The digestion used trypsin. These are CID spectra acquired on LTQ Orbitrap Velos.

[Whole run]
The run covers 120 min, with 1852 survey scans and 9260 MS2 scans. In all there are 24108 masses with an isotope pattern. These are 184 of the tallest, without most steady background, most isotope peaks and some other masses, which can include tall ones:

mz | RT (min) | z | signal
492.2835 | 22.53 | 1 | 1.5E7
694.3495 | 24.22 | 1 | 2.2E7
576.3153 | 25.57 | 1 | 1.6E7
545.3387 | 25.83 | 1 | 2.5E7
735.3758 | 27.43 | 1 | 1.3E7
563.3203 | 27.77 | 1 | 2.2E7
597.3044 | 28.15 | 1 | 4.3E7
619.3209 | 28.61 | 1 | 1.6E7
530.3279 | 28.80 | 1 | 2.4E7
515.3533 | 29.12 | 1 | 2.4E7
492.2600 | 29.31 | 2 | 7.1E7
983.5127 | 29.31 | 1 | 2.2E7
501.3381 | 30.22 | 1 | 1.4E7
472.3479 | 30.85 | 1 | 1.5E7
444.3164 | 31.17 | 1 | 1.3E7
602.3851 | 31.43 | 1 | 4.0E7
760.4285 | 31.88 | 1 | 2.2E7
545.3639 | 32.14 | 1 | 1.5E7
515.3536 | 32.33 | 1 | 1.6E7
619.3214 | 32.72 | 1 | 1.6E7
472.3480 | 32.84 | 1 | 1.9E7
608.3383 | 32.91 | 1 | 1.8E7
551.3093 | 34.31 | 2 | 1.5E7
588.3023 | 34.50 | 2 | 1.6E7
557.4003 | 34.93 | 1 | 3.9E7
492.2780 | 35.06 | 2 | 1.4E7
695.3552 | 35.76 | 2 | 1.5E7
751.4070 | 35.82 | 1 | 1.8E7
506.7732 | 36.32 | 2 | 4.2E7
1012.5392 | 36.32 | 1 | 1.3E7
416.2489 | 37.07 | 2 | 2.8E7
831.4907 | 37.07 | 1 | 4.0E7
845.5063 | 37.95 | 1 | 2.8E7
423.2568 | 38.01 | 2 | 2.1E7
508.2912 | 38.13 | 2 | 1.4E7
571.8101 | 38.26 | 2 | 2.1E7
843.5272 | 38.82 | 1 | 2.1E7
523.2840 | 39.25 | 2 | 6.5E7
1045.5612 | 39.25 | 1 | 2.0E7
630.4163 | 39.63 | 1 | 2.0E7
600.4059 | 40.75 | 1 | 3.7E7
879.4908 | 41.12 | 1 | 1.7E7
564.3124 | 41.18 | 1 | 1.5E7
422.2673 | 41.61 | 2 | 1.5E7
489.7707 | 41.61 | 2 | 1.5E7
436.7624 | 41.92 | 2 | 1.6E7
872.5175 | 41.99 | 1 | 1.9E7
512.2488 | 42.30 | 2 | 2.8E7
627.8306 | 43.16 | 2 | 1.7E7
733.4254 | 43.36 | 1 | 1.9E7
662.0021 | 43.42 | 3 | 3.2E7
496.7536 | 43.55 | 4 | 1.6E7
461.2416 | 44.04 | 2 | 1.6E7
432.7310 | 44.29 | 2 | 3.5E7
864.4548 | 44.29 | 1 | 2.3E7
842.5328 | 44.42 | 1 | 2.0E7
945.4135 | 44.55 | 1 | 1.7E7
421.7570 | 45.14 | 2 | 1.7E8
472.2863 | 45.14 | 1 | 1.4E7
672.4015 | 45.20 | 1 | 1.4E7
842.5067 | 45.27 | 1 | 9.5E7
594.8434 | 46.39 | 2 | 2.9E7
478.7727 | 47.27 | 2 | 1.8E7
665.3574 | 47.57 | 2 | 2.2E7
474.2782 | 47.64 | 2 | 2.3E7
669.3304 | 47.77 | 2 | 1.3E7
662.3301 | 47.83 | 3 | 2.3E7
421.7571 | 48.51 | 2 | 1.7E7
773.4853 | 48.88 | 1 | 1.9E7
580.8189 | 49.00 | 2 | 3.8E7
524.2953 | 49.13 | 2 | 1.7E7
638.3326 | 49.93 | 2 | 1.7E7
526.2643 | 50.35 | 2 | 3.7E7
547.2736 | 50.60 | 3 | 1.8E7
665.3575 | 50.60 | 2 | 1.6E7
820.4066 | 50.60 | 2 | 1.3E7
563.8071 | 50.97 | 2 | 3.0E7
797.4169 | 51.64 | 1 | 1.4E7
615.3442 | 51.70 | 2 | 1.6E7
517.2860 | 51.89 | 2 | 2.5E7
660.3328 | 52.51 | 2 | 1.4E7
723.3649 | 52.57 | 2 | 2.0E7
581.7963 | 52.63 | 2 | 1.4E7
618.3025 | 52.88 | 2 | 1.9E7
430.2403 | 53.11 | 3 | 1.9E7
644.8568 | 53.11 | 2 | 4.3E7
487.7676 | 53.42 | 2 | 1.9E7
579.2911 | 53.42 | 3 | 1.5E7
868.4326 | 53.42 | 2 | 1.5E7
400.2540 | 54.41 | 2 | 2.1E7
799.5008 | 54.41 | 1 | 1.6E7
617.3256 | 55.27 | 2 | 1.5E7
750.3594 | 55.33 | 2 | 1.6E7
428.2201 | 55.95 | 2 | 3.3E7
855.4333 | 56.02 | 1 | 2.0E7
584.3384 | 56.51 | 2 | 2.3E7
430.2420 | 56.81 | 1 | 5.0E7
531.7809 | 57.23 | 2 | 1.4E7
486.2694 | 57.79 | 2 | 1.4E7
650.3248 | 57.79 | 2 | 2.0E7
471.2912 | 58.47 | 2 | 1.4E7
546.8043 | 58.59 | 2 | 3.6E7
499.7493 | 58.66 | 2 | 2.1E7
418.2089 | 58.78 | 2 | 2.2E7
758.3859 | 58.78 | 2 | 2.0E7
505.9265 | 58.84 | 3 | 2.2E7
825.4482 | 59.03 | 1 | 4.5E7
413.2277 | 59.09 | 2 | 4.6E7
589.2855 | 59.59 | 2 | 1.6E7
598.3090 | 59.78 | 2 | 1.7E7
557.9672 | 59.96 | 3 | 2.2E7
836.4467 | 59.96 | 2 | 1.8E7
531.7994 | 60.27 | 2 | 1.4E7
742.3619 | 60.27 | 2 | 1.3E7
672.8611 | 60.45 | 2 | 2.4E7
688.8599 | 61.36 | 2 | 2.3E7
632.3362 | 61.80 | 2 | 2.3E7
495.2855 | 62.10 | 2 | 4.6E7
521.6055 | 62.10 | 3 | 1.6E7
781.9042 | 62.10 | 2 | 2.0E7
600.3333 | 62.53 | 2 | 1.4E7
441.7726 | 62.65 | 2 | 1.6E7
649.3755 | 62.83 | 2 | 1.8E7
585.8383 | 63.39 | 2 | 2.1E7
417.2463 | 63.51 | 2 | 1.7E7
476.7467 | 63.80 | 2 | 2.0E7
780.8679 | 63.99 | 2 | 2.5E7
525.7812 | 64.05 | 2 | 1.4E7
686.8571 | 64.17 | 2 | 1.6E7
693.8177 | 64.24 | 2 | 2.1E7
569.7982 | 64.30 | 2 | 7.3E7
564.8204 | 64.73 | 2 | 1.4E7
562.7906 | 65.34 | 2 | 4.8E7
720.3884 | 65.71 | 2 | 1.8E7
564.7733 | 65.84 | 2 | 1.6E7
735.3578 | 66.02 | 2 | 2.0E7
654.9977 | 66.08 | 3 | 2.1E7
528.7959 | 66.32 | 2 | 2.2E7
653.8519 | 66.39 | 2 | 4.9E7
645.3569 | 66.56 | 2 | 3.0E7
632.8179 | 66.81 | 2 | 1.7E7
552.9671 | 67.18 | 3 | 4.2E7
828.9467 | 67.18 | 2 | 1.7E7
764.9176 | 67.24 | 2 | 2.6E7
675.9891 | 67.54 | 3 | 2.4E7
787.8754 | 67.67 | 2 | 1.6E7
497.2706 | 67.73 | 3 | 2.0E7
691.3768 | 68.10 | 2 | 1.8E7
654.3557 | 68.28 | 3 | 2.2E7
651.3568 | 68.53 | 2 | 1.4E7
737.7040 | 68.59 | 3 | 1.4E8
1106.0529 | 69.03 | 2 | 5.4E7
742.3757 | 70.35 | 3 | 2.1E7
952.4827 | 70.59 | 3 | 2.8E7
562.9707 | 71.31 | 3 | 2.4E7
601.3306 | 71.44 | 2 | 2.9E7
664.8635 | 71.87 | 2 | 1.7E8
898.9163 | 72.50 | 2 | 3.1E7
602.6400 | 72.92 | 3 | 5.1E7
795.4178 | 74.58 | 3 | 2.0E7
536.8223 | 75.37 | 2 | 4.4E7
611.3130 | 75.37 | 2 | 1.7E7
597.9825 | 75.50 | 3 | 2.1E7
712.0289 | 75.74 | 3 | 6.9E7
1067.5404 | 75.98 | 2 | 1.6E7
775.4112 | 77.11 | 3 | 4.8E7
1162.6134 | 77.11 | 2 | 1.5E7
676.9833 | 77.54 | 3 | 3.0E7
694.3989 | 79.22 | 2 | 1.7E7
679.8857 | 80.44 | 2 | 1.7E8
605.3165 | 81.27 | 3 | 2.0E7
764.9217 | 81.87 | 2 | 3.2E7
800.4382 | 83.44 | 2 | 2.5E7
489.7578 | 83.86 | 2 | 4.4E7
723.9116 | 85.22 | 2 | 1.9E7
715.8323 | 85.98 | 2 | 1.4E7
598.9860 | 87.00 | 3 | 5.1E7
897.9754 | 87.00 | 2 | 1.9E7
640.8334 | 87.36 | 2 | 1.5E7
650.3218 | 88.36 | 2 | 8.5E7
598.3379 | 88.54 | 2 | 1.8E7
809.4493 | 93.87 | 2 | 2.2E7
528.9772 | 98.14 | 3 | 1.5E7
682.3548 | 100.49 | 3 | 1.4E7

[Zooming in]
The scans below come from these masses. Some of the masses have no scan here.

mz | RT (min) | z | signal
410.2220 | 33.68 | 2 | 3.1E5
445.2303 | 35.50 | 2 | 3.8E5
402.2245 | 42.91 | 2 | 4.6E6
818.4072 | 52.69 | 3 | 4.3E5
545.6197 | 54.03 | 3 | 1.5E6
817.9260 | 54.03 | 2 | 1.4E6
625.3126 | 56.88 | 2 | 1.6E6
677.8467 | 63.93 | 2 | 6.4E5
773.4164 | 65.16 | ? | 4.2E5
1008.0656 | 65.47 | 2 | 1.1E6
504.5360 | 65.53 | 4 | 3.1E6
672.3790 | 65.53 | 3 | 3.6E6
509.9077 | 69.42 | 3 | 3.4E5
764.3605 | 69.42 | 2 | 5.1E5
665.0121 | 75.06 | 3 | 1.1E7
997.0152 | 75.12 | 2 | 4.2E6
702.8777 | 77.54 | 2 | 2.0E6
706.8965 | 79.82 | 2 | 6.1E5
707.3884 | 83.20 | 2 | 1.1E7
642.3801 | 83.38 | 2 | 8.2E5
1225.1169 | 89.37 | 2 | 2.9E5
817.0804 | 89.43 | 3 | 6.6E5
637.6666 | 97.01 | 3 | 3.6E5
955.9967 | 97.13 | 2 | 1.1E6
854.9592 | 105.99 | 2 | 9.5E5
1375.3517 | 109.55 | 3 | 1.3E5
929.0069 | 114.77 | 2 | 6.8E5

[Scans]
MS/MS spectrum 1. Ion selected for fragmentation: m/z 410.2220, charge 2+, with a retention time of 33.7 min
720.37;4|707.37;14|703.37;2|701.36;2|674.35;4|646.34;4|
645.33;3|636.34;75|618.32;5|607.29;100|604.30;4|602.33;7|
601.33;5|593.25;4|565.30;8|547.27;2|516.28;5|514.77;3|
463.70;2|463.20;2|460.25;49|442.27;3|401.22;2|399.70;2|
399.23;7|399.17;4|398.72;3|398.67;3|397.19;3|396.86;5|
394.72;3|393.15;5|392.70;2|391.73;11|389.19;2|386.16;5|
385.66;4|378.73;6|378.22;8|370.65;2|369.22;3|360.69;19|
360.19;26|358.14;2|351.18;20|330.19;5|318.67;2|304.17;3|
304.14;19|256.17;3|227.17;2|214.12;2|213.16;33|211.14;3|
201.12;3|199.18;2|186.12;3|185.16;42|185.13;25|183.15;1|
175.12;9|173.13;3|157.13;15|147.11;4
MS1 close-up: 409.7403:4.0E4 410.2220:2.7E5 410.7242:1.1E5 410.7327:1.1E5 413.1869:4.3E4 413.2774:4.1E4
What each peak is: 175.12 [y1 +R]; 460.25 [y4 +GVE]; 607.29 [y5 +M[Oxidation]]; 304.14 [y5++]; 720.37 [y6 +L]; 360.69 [y6++]; 213.16 [b2 +VL]; 360.19 [b3 +M[Oxidation]]; 516.28 [b5 +GV]; 645.33 [b6 +E]; 185.16 [a2]; 378.22 [precursor-CH4SO++]; 401.22 [precursor-H2O++]
Peptide matches: {"VLM[Oxidation]GVER": "high, 90%"}

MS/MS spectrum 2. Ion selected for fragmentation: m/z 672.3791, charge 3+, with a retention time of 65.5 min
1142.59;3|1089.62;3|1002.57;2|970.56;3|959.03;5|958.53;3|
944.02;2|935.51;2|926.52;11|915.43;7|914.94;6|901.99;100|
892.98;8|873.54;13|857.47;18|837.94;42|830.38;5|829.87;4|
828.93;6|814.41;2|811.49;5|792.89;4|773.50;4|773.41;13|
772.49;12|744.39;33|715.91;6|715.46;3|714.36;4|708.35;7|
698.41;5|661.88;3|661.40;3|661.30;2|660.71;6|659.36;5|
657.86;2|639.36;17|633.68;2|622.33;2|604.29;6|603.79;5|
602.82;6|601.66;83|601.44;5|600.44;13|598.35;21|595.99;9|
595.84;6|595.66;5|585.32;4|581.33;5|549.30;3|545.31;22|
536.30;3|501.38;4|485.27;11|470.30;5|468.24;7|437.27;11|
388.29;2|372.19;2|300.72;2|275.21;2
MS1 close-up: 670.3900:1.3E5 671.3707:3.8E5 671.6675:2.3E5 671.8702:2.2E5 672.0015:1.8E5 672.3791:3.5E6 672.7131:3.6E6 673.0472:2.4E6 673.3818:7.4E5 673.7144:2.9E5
What each peak is: 275.21 [y2 +KK]; 388.29 [y3 +L]; 501.38 [y4 +L]; 600.44 [y5 +V]; 300.72 [y5++]; 715.46 [y6 +D]; 772.49 [y7 +G]; 873.54 [y8 +T]; 437.27 [y8++]; 1002.57 [y9 +E]; 1089.62 [y10 +S]; 545.31 [y10++]; 602.82 [y11++ +D]; 659.36 [y12++ +L]; 715.91 [y13++ +I]; 773.41 [y14++ +D]; 837.94 [y15++ +E]; 901.99 [y16++ +K]; 601.66 [y16+++]; 958.53 [y17++ +I]; 639.36 [y17+++]; 470.30 [b4]; 585.32 [b5 +D]; 698.41 [b6 +I]; 811.49 [b7 +L]; 926.52 [b8 +D]; 1142.59 [b10 +SE]; 622.33 [b11++ +T]; 708.35 [b13++ +GD]; 536.30 [y10-H2O++]; 828.93 [y15-H2O++]; 892.98 [y16-H2O++]; 959.03 [y17++ M+1]
Peptide matches: {"VIKEDILDSETGDVLLKK": "very high, 99%"}

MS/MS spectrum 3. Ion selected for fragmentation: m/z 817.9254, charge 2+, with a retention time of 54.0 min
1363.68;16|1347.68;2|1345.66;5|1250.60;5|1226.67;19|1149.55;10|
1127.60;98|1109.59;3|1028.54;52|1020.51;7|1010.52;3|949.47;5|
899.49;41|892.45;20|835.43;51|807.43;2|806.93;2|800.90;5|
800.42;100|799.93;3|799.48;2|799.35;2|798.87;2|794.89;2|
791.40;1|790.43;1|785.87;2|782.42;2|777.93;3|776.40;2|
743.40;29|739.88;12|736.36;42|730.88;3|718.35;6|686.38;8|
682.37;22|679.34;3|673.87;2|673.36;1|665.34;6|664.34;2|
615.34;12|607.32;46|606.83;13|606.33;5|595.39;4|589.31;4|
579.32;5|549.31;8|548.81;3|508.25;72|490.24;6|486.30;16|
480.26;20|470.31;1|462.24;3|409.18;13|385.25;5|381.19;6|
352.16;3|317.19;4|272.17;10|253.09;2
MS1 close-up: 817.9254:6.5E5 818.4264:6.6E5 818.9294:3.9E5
What each peak is: 272.17 [y2 +PR]; 385.25 [y3 +L]; 486.30 [y4 +T]; 615.34 [y5 +E]; 686.38 [y6 +A]; 743.40 [y7 +G]; 800.42 [y8 +G]; 899.49 [y9 +V]; 1028.54 [y10 +E]; 1127.60 [y11 +V]; 1226.67 [y12 +V]; 682.37 [y13++ +H]; 739.88 [y14++ +D]; 409.18 [b4]; 508.25 [b5 +V]; 607.32 [b6 +V]; 736.36 [b7 +E]; 835.43 [b8 +V]; 892.45 [b9 +G]; 949.47 [b10 +G]; 1020.51 [b11 +A]; 1149.55 [b12 +E]; 1250.60 [b13 +T]; 1363.68 [b14 +L]; 782.42 [y8-H2O]; 1010.52 [y10-H2O]; 1109.59 [y11-H2O]; 673.36 [y13-H2O++]; 490.24 [b5-H2O]; 589.31 [b6-H2O]; 718.35 [b7-H2O]; 1345.66 [b14-H2O]; 381.19 [a4]; 480.26 [a5]; 579.32 [a6]; 807.43 [a8]; 253.09 [DH internal]; 352.16 [VDH internal]; 673.87 [y13-H2O++ M+1]
Peptide matches: {"GVDHVVEVGGAETLPR": "very high, 99%"}

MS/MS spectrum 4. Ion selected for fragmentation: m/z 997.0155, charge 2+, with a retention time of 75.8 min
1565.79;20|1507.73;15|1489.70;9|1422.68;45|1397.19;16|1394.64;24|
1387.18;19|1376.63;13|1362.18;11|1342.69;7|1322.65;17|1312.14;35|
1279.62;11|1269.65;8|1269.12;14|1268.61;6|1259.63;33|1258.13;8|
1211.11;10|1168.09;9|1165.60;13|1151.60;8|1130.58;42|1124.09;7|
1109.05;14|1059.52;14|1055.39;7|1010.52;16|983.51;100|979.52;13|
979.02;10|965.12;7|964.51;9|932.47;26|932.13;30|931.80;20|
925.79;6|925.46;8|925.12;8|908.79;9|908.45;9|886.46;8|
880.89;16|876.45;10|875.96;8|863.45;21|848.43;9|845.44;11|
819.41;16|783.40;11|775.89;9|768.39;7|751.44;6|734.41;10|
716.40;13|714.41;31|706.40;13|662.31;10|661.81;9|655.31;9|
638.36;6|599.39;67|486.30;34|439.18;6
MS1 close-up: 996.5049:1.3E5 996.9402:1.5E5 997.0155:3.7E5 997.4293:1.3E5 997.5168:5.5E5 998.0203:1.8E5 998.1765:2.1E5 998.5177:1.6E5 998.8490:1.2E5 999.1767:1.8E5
What each peak is: 486.30 [y4]; 599.39 [y5 +I]; 714.41 [y6 +D]; 886.46 [y8 +GD]; 983.51 [y9 +P]; 1130.58 [y10 +F]; 1259.63 [y11 +E]; 1422.68 [y12 +Y]; 775.89 [y13++ +K]; 819.41 [y14++ +S]; 734.41 [b6]; 863.45 [b7 +E]; 1010.52 [b8 +F]; 1279.62 [b11 +PGD]; 1394.64 [b12 +D]; 1507.73 [b13 +I]; 716.40 [b6-H2O]; 845.44 [b7-H2O]; 1376.63 [b12-H2O]
Peptide matches: {"ELLSKYEFPGDDIPITR": "very high, 99%"}

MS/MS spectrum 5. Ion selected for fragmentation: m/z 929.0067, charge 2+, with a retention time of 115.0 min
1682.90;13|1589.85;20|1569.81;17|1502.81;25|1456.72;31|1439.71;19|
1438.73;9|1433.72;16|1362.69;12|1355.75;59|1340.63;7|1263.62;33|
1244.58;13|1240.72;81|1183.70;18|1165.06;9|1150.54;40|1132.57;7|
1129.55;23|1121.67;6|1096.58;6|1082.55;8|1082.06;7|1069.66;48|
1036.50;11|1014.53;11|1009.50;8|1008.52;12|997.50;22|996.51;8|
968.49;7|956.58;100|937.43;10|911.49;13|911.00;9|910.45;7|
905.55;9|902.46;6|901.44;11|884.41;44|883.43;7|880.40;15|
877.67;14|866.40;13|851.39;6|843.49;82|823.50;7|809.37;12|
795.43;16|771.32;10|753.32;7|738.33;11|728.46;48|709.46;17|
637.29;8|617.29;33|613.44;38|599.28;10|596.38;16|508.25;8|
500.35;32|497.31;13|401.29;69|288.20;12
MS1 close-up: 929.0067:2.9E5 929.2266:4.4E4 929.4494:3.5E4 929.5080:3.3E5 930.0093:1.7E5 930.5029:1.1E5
What each peak is: 288.20 [y2 +LR]; 401.29 [y3 +I]; 500.35 [y4 +V]; 613.44 [y5 +L]; 728.46 [y6 +D]; 843.49 [y7 +D]; 956.58 [y8 +L]; 1069.66 [y9 +L]; 1183.70 [y10 +N]; 1240.72 [y11 +G]; 1355.75 [y12 +D]; 1502.81 [y13 +F]; 1589.85 [y14 +S]; 795.43 [y14++]; 617.29 [b6]; 901.44 [b9 +GNL]; 1014.53 [b10 +L]; 1129.55 [b11 +D]; 1244.58 [b12 +D]; 1456.72 [b14 +LV]; 1569.81 [b15 +I]; 1682.90 [b16 +L]; 599.28 [b6-H2O]; 771.32 [b8-NH3]; 883.43 [b9-H2O]; 884.41 [b9-NH3]; 996.51 [b10-H2O]; 997.50 [b10-NH3]; 1340.63 [b13-NH3]; 1438.73 [b14-H2O]; 1439.71 [b14-NH3]
Peptide matches: {"GPLSFDGNLLDDLVILR": "very high, 99%"}

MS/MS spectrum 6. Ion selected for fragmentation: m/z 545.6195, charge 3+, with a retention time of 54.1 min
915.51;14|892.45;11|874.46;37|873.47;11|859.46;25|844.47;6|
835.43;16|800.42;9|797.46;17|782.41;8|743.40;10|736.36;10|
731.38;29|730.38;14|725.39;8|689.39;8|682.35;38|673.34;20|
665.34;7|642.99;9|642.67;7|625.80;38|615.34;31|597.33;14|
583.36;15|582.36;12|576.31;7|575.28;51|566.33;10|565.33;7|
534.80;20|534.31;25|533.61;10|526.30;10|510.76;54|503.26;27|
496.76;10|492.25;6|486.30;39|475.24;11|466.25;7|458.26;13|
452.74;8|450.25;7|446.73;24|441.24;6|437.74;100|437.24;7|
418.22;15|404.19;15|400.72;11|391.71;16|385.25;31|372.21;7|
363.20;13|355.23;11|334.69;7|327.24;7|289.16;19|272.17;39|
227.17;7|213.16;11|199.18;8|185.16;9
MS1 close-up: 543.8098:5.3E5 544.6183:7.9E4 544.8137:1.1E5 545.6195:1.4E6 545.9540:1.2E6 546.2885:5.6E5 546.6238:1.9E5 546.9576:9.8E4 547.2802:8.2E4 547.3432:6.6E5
The same neutral mass as scan 3, in a different charge state and at about the same time. Shared peaks include scan 3's b8, b9, y2, y3, y4, y5, y7 and y8.
What each peak is: 272.17 [y2 +PR]; 385.25 [y3 +L]; 486.30 [y4 +T]; 615.34 [y5 +E]; 743.40 [y7 +GA]; 372.21 [y7++]; 800.42 [y8 +G]; 400.72 [y8++]; 450.25 [y9++ +V]; 736.36 [b7]; 835.43 [b8 +V]; 418.22 [b8++]; 892.45 [b9 +G]; 446.73 [b9++]; 475.24 [b10++ +G]; 510.76 [b11++ +A]; 575.28 [b12++ +E]; 625.80 [b13++ +T]; 682.35 [b14++ +L]; 597.33 [y5-H2O]; 334.69 [y6-H2O++]; 725.39 [y7-H2O]; 363.20 [y7-H2O++]; 782.41 [y8-H2O]; 391.71 [y8-H2O++]; 441.24 [y9-H2O++]; 673.34 [b14-H2O++]
Peptide matches: {"GVDHVVEVGGAETLPR": "very high, 99%"}

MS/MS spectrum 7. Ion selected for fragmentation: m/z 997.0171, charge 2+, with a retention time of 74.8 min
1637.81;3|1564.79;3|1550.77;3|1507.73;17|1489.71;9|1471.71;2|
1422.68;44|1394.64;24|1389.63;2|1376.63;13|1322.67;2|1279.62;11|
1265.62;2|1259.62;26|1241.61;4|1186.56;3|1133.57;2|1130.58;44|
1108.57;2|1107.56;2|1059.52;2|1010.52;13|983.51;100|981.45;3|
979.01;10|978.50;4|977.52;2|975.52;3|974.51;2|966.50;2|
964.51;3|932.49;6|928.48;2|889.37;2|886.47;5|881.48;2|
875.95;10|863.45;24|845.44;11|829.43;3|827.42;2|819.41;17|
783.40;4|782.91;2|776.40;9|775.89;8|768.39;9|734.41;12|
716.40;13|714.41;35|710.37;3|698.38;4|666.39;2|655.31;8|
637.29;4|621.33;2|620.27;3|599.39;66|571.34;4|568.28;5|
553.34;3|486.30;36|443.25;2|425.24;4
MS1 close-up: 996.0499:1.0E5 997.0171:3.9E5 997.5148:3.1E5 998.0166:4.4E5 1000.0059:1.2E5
The same precursor as scan 4. Shared peaks include scan 4's y6, y8, y9, y10, y11, y12, y13++ and y14++.
What each peak is: 486.30 [y4]; 599.39 [y5 +I]; 714.41 [y6 +D]; 829.43 [y7 +D]; 886.47 [y8 +G]; 983.51 [y9 +P]; 1130.58 [y10 +F]; 1259.62 [y11 +E]; 1422.68 [y12 +Y]; 1550.77 [y13 +K]; 775.89 [y13++]; 1637.81 [y14 +S]; 819.41 [y14++]; 875.95 [y15++ +L]; 932.49 [y16++ +L]; 443.25 [b4]; 571.34 [b5 +K]; 734.41 [b6 +Y]; 863.45 [b7 +E]; 1010.52 [b8 +F]; 1107.56 [b9 +P]; 1279.62 [b11 +GD]; 1394.64 [b12 +D]; 1507.73 [b13 +I]; 1241.61 [y11-H2O]; 425.24 [b4-H2O]; 553.34 [b5-H2O]; 716.40 [b6-H2O]; 845.44 [b7-H2O]; 1376.63 [b12-H2O]; 1489.71 [b13-H2O]; 568.28 [KYEF internal]; 776.40 [y13++ M+1]; 1108.57 [b9 M+1]
Peptide matches: {"ELLSKYEFPGDDIPITR": "very high, 99%"}

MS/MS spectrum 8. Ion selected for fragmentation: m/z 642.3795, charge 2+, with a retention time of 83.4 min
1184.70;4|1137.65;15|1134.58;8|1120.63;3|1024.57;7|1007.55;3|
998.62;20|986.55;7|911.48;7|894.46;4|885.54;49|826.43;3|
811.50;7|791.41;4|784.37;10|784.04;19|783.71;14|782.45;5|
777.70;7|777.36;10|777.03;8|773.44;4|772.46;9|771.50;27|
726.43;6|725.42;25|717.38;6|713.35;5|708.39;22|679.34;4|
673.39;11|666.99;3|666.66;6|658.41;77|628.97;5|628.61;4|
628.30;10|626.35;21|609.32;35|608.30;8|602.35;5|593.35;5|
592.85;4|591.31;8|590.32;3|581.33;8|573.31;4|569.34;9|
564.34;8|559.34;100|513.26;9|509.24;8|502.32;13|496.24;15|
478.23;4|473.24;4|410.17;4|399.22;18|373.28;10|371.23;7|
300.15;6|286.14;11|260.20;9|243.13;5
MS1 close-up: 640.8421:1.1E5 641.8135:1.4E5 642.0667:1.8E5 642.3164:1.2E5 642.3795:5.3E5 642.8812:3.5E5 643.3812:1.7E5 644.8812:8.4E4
What each peak is: 260.20 [y2 +IK]; 373.28 [y3 +I]; 502.32 [y4 +E]; 559.34 [y5 +G]; 658.41 [y6 +V]; 771.50 [y7 +L]; 885.54 [y8 +N]; 998.62 [y9 +L]; 564.34 [y10++ +E]; 592.85 [y11++ +G]; 286.14 [b3 +VGE]; 399.22 [b4 +L]; 513.26 [b5 +N]; 626.35 [b6 +L]; 725.42 [b7 +V]; 911.48 [b9 +GE]; 1024.57 [b10 +I]; 1137.65 [b11 +I]; 496.24 [b5-NH3]; 609.32 [b6-NH3]; 708.39 [b7-NH3]; 894.46 [b9-NH3]; 1120.63 [b11-NH3]; 371.23 [a4]; 243.13 [EL internal]; 300.15 [GEL internal]; 593.35 [y11++ M+1]
Peptide matches: {"VGELNLVGEIIK": "very high, 99%"}

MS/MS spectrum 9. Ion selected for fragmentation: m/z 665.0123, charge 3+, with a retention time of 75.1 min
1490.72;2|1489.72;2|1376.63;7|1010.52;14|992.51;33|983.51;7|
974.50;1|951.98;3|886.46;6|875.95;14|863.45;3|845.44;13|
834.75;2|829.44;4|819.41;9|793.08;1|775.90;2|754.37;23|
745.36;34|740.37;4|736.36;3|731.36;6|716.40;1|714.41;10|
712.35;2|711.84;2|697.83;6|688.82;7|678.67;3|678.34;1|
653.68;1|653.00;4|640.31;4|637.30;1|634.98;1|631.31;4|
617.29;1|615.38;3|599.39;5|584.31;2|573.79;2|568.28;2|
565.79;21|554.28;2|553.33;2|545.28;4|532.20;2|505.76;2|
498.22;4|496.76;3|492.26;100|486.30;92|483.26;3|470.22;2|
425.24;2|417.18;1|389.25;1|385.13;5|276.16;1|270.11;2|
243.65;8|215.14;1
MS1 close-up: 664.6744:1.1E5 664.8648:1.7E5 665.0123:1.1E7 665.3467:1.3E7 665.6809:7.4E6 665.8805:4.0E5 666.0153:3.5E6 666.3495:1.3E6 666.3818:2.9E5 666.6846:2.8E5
The same neutral mass as scan 4, at another charge. Recurring here: scan 4's b8, y4, y5, y6, y8, y9, y13++ and y14++.
What each peak is: 276.16 [y2 +TR]; 389.25 [y3 +I]; 486.30 [y4 +P]; 243.65 [y4++]; 599.39 [y5 +I]; 714.41 [y6 +D]; 829.44 [y7 +D]; 886.46 [y8 +G]; 983.51 [y9 +P]; 492.26 [y9++]; 565.79 [y10++ +F]; 711.84 [y12++ +YE]; 775.90 [y13++ +K]; 819.41 [y14++ +S]; 875.95 [y15++ +L]; 584.31 [y15+++]; 863.45 [b7]; 1010.52 [b8 +F]; 505.76 [b8++]; 554.28 [b9++ +P]; 640.31 [b11++ +GD]; 697.83 [b12++ +D]; 754.37 [b13++ +I]; 483.26 [y9-H2O++]; 425.24 [b4-H2O]; 553.33 [b5-H2O]; 845.44 [b7-H2O]; 992.51 [b8-H2O]; 496.76 [b8-H2O++]; 545.28 [b9-H2O++]; 573.79 [b10-H2O++]; 631.31 [b11-H2O++]; 1376.63 [b12-H2O]; 688.82 [b12-H2O++]; 1489.72 [b13-H2O]; 745.36 [b13-H2O++]; 215.14 [a2]; 270.11 [PGD internal]; 385.13 [PGDD internal]; 417.18 [FPGD internal]; 498.22 [PGDDI internal]; 568.28 [KYEF internal]; 712.35 [y12++ M+1]; 1490.72 [b13-H2O M+1]
Peptide matches: {"ELLSKYEFPGDDIPITR": "very high, 99%"}

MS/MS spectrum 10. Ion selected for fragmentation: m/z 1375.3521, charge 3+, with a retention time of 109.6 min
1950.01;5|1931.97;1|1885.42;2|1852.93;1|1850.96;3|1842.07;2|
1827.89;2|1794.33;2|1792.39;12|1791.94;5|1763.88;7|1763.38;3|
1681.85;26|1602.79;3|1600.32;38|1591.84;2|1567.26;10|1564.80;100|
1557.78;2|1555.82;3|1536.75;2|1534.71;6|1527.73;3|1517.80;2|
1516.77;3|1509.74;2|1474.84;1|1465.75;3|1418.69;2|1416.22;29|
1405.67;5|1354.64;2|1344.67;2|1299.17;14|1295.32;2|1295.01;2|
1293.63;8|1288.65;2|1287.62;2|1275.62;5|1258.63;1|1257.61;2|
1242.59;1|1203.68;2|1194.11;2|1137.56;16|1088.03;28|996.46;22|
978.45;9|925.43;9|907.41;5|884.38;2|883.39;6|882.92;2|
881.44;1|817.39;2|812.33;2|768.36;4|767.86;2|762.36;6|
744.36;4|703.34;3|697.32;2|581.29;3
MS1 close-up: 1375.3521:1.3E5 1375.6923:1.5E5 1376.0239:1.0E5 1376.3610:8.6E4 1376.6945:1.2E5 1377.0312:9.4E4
What each peak is: 1405.67 [y12]; 703.34 [y12++]; 1534.71 [y13 +E]; 767.86 [y13++]; 817.39 [y14++ +V]; 882.92 [y15++ +M]; 1088.03 [y19++]; 1137.56 [y20++ +V]; 1194.11 [y21++ +I]; 1299.17 [y23++ +PL]; 1416.22 [y25++ +SF]; 1465.75 [y26++ +V]; 1564.80 [y28++ +PT]; 1600.32 [y29++ +A]; 1681.85 [y30++ +Y]; 1763.38 [y31++ +Y]; 762.36 [b7]; 925.43 [b8 +Y]; 996.46 [b9 +A]; 1293.63 [b12 +PTV]; 1527.73 [b14 +SF]; 1850.96 [b17 +PLI]; 1950.01 [b18 +V]; 581.29 [b6-H2O]; 744.36 [b7-H2O]; 907.41 [b8-H2O]; 978.45 [b9-H2O]; 1275.62 [b12-H2O]; 768.36 [y13++ M+1]; 1763.88 [y31++ M+1]
Peptide matches: {"EILDAGYYAPTVSFPLIVPEALMVEPTETESKETLDR": "high, 90%"}

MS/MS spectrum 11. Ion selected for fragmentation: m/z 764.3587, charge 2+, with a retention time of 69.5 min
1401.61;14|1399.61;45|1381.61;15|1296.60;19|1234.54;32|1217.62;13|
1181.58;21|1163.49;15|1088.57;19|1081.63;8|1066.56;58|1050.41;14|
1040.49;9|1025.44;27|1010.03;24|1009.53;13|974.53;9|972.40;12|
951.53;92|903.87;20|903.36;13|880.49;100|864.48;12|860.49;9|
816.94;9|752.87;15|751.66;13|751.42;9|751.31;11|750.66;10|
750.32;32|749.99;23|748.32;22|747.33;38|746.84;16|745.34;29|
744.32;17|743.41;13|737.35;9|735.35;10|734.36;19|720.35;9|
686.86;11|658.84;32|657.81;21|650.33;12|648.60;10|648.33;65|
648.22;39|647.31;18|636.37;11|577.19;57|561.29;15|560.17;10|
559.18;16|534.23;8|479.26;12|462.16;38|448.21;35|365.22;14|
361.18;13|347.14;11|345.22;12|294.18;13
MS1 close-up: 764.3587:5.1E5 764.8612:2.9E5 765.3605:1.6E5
What each peak is: 294.18 [y2 +FK]; 365.22 [y3 +A]; 636.37 [y6 +SAL]; 880.49 [y8 +PF]; 951.53 [y9 +A]; 1066.56 [y10 +N[Deamidated]]; 1181.58 [y11 +D]; 1296.60 [y12 +D]; 1399.61 [y13 +C]; 347.14 [b3 +KCD]; 462.16 [b4 +D]; 577.19 [b5 +N[Deamidated]]; 648.22 [b6 +A]; 1050.41 [b10]; 1163.49 [b11 +L]; 1234.54 [b12 +A]; 1381.61 [b13 +F]; 559.18 [b5-H2O]
Peptide matches: {"KCDDN[Deamidated]APFSALAFK": "very high, 99%"}

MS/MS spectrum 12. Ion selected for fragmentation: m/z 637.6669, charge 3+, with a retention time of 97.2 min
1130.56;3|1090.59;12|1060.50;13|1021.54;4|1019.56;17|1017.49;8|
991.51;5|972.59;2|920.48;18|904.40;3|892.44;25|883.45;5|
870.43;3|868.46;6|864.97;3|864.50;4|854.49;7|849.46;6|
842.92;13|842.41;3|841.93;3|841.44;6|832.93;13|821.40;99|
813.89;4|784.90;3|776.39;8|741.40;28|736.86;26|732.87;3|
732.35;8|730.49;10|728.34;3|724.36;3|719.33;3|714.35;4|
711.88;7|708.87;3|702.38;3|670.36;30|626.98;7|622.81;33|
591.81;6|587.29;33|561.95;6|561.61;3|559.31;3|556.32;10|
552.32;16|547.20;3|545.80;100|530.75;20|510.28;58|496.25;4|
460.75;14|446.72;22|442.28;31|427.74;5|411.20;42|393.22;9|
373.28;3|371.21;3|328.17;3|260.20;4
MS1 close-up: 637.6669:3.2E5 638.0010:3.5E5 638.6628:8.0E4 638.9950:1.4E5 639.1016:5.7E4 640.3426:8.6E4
What each peak is: 724.36 [y6]; 821.40 [y7 +P]; 411.20 [y7++]; 892.44 [y8 +A]; 446.72 [y8++]; 991.51 [y9 +V]; 842.92 [y16++]; 702.38 [b7]; 849.46 [b8 +F]; 920.48 [b9 +A]; 1019.56 [b10 +V]; 1090.59 [b11 +A]
Peptide matches: {"LLAAEGFFAVAPDLYEGK": "high, 90%"}

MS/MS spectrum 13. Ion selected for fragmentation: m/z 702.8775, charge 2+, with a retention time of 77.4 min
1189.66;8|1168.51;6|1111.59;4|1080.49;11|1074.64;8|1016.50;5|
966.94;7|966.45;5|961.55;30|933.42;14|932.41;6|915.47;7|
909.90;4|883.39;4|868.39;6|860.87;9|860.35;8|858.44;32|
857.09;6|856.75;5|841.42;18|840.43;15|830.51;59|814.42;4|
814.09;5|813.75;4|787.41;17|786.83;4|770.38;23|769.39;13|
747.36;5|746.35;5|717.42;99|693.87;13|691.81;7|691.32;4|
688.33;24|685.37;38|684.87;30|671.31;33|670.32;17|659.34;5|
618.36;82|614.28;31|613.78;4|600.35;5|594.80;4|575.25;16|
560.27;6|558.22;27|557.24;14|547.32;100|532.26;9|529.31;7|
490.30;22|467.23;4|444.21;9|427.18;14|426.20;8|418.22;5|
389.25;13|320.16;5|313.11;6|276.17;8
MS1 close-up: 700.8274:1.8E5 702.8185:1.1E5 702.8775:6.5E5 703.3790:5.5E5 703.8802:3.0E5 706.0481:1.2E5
What each peak is: 276.17 [y2 +TR]; 389.25 [y3 +L]; 490.30 [y4 +T]; 547.32 [y5 +G]; 618.36 [y6 +A]; 717.42 [y7 +V]; 830.51 [y8 +I]; 961.55 [y9 +M]; 1074.64 [y10 +L]; 1189.66 [y11 +D]; 444.21 [b4]; 575.25 [b5 +M]; 688.33 [b6 +I]; 858.44 [b8 +VA]; 915.47 [b9 +G]; 1016.50 [b10 +T]; 529.31 [y5-H2O]; 600.35 [y6-H2O]; 313.11 [b3-H2O]; 426.20 [b4-H2O]; 427.18 [b4-NH3]; 557.24 [b5-H2O]; 558.22 [b5-NH3]; 670.32 [b6-H2O]; 671.31 [b6-NH3]; 769.39 [b7-H2O]; 770.38 [b7-NH3]; 840.43 [b8-H2O]; 841.42 [b8-NH3]; 693.87 [precursor-H2O++]
Peptide matches: {"QSDLMIVAGTLTR": "very high, 99%"}

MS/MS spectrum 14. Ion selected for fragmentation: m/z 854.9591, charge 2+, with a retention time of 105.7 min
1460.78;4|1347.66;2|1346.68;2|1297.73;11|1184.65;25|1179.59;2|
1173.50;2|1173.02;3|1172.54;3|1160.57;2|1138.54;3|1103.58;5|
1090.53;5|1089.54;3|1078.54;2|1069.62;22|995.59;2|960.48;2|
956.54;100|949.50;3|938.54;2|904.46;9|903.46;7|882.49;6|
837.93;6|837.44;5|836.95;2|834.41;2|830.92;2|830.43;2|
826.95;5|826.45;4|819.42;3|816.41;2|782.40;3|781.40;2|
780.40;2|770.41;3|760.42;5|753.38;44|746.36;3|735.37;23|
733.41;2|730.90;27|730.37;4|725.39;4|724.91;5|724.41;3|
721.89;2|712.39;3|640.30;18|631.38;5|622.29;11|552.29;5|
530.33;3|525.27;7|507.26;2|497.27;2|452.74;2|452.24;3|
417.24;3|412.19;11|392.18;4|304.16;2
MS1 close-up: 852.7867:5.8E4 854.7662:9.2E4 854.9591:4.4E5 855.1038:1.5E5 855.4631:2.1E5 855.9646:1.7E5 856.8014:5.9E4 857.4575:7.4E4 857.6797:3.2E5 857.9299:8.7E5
What each peak is: 304.16 [y2 +ER]; 417.24 [y3 +L]; 530.33 [y4 +L]; 631.38 [y5 +T]; 760.42 [y6 +E]; 956.54 [y8 +PV]; 1069.62 [y9 +L]; 1184.65 [y10 +D]; 1297.73 [y11 +L]; 730.90 [y12++ +Y]; 412.19 [b3 +TFY]; 525.27 [b4 +L]; 640.30 [b5 +D]; 753.38 [b6 +L]; 949.50 [b8 +PV]; 1078.54 [b9 +E]; 1179.59 [b10 +T]; 721.89 [y12-H2O++]; 507.26 [b4-H2O]; 622.29 [b5-H2O]; 735.37 [b6-H2O]; 392.18 [YLD internal]
Peptide matches: {"TFYLDLPVETLLER": "very high, 99%"}

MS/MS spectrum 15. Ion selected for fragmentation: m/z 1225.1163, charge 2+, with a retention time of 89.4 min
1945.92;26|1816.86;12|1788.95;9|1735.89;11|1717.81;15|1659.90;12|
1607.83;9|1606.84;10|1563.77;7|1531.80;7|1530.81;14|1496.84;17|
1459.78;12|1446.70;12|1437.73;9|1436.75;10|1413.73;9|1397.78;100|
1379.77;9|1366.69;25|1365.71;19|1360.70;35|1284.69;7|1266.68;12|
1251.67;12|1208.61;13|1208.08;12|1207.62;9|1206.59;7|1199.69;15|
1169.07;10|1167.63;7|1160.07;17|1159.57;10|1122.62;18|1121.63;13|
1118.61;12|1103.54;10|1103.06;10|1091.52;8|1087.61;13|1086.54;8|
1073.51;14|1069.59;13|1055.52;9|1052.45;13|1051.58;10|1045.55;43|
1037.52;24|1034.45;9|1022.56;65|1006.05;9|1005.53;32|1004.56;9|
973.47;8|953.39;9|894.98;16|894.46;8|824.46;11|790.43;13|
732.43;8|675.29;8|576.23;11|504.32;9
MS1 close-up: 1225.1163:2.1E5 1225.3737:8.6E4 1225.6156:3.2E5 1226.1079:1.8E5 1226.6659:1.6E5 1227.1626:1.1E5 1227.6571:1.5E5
What each peak is: 504.32 [y4]; 732.43 [y6 +VE]; 1199.69 [y10]; 1397.78 [y12 +PT]; 1496.84 [y13 +V]; 1659.90 [y14 +Y]; 1788.95 [y15 +E]; 894.98 [y15++]; 1045.55 [y18++ +SVD]; 1103.06 [y19++ +D]; 953.39 [b8]; 1052.45 [b9 +V]; 1446.70 [b13]; 1717.81 [b15 +RD]; 1816.86 [b16 +V]; 1945.92 [b17 +E]; 973.47 [b17++]; 1037.52 [b18++ +K]; 1159.57 [b20++ +PF]; 1379.77 [y12-H2O]; 1160.07 [y20-NH3++]; 1034.45 [b9-H2O]
Peptide matches: {"LMDSVDEYVPTPVRDVEKPFL": "very high, 99%"}

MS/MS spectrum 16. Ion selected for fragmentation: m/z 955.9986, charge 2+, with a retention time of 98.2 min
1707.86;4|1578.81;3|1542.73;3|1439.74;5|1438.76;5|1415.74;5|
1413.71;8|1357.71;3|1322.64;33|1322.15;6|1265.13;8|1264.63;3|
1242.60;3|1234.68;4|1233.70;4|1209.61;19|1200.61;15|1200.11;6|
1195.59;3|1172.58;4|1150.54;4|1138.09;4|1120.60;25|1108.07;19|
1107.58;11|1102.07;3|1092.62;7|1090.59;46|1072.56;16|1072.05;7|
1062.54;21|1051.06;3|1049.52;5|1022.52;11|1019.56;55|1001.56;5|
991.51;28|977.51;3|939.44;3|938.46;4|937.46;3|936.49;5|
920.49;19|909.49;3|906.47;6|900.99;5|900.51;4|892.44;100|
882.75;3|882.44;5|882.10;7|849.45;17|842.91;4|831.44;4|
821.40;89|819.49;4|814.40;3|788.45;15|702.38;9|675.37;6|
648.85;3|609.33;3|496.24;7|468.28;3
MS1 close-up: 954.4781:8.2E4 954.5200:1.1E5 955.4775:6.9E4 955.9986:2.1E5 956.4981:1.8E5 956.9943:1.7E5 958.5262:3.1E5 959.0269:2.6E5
Same neutral mass as scan 12, at another charge. Recurring here: that scan's b8, b9, b10, b11, y7, y8, y9 and y16++.
What each peak is: 496.24 [y4]; 609.33 [y5 +L]; 821.40 [y7 +PD]; 892.44 [y8 +A]; 991.51 [y9 +V]; 1062.54 [y10 +A]; 1209.61 [y11 +F]; 1413.71 [y13 +GF]; 1542.73 [y14 +E]; 842.91 [y16++ +AA]; 702.38 [b7]; 849.45 [b8 +F]; 920.49 [b9 +A]; 1019.56 [b10 +V]; 1090.59 [b11 +A]; 1578.81 [b15]; 1707.86 [b16 +E]; 831.44 [b8-H2O]
Peptide matches: {"LLAAEGFFAVAPDLYEGK": "very high, 99%"}

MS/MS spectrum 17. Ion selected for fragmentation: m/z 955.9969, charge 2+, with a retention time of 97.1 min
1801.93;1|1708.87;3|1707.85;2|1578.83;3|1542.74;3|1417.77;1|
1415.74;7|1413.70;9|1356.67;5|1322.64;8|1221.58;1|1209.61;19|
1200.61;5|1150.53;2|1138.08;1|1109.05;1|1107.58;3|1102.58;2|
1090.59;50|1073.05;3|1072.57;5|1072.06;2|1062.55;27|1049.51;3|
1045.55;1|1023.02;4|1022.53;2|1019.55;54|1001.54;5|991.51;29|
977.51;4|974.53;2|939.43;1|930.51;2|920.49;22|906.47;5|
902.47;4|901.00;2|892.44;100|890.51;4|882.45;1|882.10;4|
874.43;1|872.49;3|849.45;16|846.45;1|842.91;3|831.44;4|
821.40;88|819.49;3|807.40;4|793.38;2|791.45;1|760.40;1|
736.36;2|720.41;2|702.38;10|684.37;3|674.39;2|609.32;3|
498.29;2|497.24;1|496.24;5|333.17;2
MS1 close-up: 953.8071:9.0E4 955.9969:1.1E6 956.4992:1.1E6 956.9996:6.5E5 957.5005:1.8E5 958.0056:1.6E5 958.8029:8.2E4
Same neutral mass as scan 12, at another charge and at about the same time. Shared peaks include that scan's b8, b9, b10, b11, y7, y8, y9 and y16++.
What each peak is: 333.17 [y3 +EGK]; 496.24 [y4 +Y]; 609.32 [y5 +L]; 821.40 [y7 +PD]; 892.44 [y8 +A]; 991.51 [y9 +V]; 1062.55 [y10 +A]; 1209.61 [y11 +F]; 1356.67 [y12 +F]; 1413.70 [y13 +G]; 1542.74 [y14 +E]; 807.40 [y15++ +A]; 842.91 [y16++ +A]; 498.29 [b5]; 702.38 [b7 +GF]; 849.45 [b8 +F]; 920.49 [b9 +A]; 1019.55 [b10 +V]; 1090.59 [b11 +A]; 1415.74 [b14 +PDL]; 1578.83 [b15 +Y]; 1707.85 [b16 +E]; 874.43 [y8-H2O]; 684.37 [b7-H2O]; 831.44 [b8-H2O]; 902.47 [b9-H2O]; 1001.54 [b10-H2O]; 1072.57 [b11-H2O]; 1708.87 [b16 M+1]
Peptide matches: {"LLAAEGFFAVAPDLYEGK": "very high, 99%"}

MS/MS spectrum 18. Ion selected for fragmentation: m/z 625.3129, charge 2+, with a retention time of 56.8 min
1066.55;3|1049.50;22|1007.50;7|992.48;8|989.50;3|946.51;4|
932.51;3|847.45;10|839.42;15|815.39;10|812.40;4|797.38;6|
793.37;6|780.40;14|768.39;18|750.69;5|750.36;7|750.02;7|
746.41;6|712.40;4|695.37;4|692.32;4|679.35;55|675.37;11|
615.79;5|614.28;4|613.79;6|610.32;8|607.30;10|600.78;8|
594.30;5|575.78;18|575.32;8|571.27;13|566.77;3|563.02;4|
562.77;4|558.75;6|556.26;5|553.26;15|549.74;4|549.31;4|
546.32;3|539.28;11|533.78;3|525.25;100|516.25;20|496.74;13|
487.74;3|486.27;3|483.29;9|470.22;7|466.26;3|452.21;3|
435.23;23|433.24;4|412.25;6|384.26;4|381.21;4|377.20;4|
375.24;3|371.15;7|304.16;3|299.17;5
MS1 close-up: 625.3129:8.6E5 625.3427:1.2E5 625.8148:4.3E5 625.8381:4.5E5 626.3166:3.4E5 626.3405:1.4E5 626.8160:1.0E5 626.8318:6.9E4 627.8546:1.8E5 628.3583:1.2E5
What each peak is: 435.23 [y3 +PYR]; 679.35 [y5 +PF]; 780.40 [y6 +T]; 992.48 [y8 +PD]; 496.74 [y8++]; 1049.50 [y9 +G]; 525.25 [y9++]; 575.78 [y10++ +T]; 470.22 [b5]; 571.27 [b6 +T]; 815.39 [b8 +PF]; 487.74 [y8-H2O++]; 516.25 [y9-H2O++]; 566.77 [y10-H2O++]; 452.21 [b5-H2O]; 553.26 [b6-H2O]; 797.38 [b8-H2O]; 371.15 [TGPD internal]
Peptide matches: {"VTGPDTPFPYR": "very high, 99%"}

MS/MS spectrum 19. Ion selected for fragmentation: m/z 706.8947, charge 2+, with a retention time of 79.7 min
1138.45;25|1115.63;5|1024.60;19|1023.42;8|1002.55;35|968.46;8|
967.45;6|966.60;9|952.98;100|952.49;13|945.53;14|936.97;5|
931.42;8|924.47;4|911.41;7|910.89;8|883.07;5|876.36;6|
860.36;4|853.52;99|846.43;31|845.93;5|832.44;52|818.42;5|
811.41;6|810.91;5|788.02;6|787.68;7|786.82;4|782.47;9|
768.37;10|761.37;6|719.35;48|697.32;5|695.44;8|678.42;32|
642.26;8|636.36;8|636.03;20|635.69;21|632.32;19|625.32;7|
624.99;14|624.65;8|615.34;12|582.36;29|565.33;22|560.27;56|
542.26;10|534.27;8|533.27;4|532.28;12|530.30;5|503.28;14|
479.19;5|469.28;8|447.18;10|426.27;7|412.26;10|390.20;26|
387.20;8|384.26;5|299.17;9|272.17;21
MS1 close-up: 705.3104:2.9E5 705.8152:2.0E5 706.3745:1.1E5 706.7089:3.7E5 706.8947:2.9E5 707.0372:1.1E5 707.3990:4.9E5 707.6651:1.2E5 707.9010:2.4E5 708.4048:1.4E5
What each peak is: 530.30 [y4]; 853.52 [y7 +PII]; 966.60 [y8 +I]; 447.18 [b4]; 560.27 [b5 +I]; 542.26 [b5-H2O]; 532.28 [a5]
Peptide matches: {"SPDFIPIIQQVR": "low, 40%"}

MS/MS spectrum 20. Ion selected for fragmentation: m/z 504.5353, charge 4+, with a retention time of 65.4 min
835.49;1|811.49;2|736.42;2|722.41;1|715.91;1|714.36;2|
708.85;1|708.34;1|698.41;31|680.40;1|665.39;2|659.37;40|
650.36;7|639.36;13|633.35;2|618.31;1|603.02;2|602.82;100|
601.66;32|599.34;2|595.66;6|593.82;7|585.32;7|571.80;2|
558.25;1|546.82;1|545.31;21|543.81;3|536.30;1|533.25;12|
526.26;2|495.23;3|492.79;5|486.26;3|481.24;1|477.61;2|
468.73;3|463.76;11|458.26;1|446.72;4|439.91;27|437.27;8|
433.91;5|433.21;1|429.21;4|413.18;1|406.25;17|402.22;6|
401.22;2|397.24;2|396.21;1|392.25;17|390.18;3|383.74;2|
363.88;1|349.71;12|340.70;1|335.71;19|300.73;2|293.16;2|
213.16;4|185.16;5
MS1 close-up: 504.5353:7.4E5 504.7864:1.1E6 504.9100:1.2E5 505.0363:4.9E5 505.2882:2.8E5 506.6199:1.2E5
Same neutral mass as scan 2, in a different charge state and at about the same time. Shared peaks include scan 2's y5++, y8++, y10++, y11++, y12++, y13++, y16+++ and y17+++.
What each peak is: 300.73 [y5++]; 437.27 [y8++ +TGD]; 545.31 [y10++ +SE]; 363.88 [y10+++]; 602.82 [y11++ +D]; 402.22 [y11+++]; 659.37 [y12++ +L]; 439.91 [y12+++]; 715.91 [y13++ +I]; 477.61 [y13+++]; 601.66 [y16+++ +KED]; 639.36 [y17+++ +I]; 213.16 [b2 +VI]; 585.32 [b5 +KED]; 293.16 [b5++]; 698.41 [b6 +I]; 349.71 [b6++]; 811.49 [b7 +L]; 406.25 [b7++]; 463.76 [b8++ +D]; 571.80 [b10++ +SE]; 708.34 [b13++ +TGD]; 492.79 [y9-H2O++]; 536.30 [y10-H2O++]; 593.82 [y11-H2O++]; 650.36 [y12-H2O++]; 340.70 [b6-H2O++]; 397.24 [b7-H2O++]; 185.16 [a2]; 486.26 [IKED internal]; 708.85 [b13++ M+1]
Peptide matches: {"VIKEDILDSETGDVLLKK": "high, 90%"}

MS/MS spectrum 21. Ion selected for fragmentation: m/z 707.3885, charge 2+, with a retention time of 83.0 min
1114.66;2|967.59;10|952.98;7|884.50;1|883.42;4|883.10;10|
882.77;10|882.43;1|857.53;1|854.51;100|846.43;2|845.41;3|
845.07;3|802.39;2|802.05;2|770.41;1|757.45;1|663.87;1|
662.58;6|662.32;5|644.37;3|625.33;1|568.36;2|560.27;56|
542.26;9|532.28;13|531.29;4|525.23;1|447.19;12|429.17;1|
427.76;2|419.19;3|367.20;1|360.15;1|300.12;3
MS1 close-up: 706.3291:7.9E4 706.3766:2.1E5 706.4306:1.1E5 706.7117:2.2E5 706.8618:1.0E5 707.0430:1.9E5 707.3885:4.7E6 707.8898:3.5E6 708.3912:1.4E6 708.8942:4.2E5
What each peak is: 531.29 [y4]; 644.37 [y5 +I]; 757.45 [y6 +I]; 854.51 [y7 +P]; 427.76 [y7++]; 967.59 [y8 +I]; 1114.66 [y9 +F]; 663.87 [y11++ +PD]; 300.12 [b3 +SPD]; 447.19 [b4 +F]; 560.27 [b5 +I]; 770.41 [b7 +PI]; 429.17 [b4-H2O]; 542.26 [b5-H2O]; 419.19 [a4]; 532.28 [a5]; 360.15 [PDF internal]
Peptide matches: {"SPDFIPIIQQ[Deamidated]VR": "low, 50%", "SPDFIPIIQ[Deamidated]QVR": "low, 45%"}

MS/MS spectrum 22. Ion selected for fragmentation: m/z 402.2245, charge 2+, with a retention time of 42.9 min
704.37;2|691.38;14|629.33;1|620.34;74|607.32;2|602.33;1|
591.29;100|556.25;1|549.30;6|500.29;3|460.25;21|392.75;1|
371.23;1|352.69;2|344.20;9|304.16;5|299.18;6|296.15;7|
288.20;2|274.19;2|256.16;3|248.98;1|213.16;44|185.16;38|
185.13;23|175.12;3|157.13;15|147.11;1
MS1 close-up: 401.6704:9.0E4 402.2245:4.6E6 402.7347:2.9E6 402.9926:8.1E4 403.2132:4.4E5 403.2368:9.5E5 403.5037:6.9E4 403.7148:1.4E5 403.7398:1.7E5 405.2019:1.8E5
Relative to scan 1, the neutral mass is about 16.00 Da lighter. Recurring here: that scan's b2, y1 and y4. Shifted by that mass, divided by the ion's charge: that scan's b3 to 344.20, b5 to 500.29, b6 to 629.33, y5 to 591.29, y5++ to 296.15.
What each peak is: 175.12 [y1 +R]; 304.16 [y2 +E]; 460.25 [y4 +GV]; 591.29 [y5 +M]; 296.15 [y5++]; 704.37 [y6 +L]; 352.69 [y6++]; 213.16 [b2 +VL]; 344.20 [b3 +M]; 500.29 [b5 +GV]; 629.33 [b6 +E]; 185.16 [a2]
Peptide matches: {"VLMGVER": "high, 95%"}

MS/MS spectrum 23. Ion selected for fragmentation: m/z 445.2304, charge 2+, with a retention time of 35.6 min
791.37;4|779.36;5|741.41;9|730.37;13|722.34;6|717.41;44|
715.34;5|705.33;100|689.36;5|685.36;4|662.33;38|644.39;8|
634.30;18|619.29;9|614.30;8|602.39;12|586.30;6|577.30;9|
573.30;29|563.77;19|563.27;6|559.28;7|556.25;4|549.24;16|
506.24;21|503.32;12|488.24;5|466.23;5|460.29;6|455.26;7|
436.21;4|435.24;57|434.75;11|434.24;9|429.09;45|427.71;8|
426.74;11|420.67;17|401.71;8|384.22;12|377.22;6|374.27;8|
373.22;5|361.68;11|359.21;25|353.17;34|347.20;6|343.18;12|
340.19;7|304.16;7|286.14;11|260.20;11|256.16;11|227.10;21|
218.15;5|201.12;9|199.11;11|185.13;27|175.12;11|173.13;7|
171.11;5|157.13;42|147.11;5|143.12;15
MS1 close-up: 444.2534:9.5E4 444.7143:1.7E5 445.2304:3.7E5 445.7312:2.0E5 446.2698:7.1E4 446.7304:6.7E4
What each peak is: 175.12 [y1 +R]; 304.16 [y2 +E]; 506.24 [y4 +AM]; 634.30 [y5 +Q]; 705.33 [y6 +A]; 353.17 [y6++]; 185.13 [b2 +AI]; 256.16 [b3 +A]; 384.22 [b4 +Q]; 455.26 [b5 +A]; 586.30 [b6 +M]; 715.34 [b7 +E]; 157.13 [a2]
Peptide matches: {"AIAQAMER": "very high, 99%"}

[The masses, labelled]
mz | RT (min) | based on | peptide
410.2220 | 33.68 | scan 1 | VLM[Oxidation]GVER
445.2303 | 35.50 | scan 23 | AIAQAMER
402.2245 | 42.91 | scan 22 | VLMGVER
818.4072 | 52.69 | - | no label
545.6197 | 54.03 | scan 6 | GVDHVVEVGGAETLPR
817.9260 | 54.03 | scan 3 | GVDHVVEVGGAETLPR
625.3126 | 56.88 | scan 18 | VTGPDTPFPYR
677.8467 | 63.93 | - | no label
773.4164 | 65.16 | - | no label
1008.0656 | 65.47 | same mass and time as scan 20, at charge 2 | VIKEDILDSETGDVLLKK
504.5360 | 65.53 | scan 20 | VIKEDILDSETGDVLLKK
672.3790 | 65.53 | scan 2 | VIKEDILDSETGDVLLKK
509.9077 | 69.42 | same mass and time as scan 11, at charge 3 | KCDDN[Deamidated]APFSALAFK
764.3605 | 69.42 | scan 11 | KCDDN[Deamidated]APFSALAFK
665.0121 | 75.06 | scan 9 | ELLSKYEFPGDDIPITR
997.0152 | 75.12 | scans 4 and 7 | ELLSKYEFPGDDIPITR
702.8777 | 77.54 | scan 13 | QSDLMIVAGTLTR
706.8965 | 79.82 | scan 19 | SPDFIPIIQQVR (only a guess)
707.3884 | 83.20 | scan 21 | SPDFIPIIQQ[Deamidated]VR (site uncertain)
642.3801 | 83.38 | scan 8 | VGELNLVGEIIK
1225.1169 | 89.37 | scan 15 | LMDSVDEYVPTPVRDVEKPFL
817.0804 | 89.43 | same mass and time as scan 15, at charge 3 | LMDSVDEYVPTPVRDVEKPFL
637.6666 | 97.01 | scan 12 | LLAAEGFFAVAPDLYEGK
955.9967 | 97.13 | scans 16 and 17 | LLAAEGFFAVAPDLYEGK
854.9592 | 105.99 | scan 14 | TFYLDLPVETLLER
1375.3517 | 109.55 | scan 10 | EILDAGYYAPTVSFPLIVPEALMVEPTETESKETLDR
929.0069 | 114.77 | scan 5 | GPLSFDGNLLDDLVILR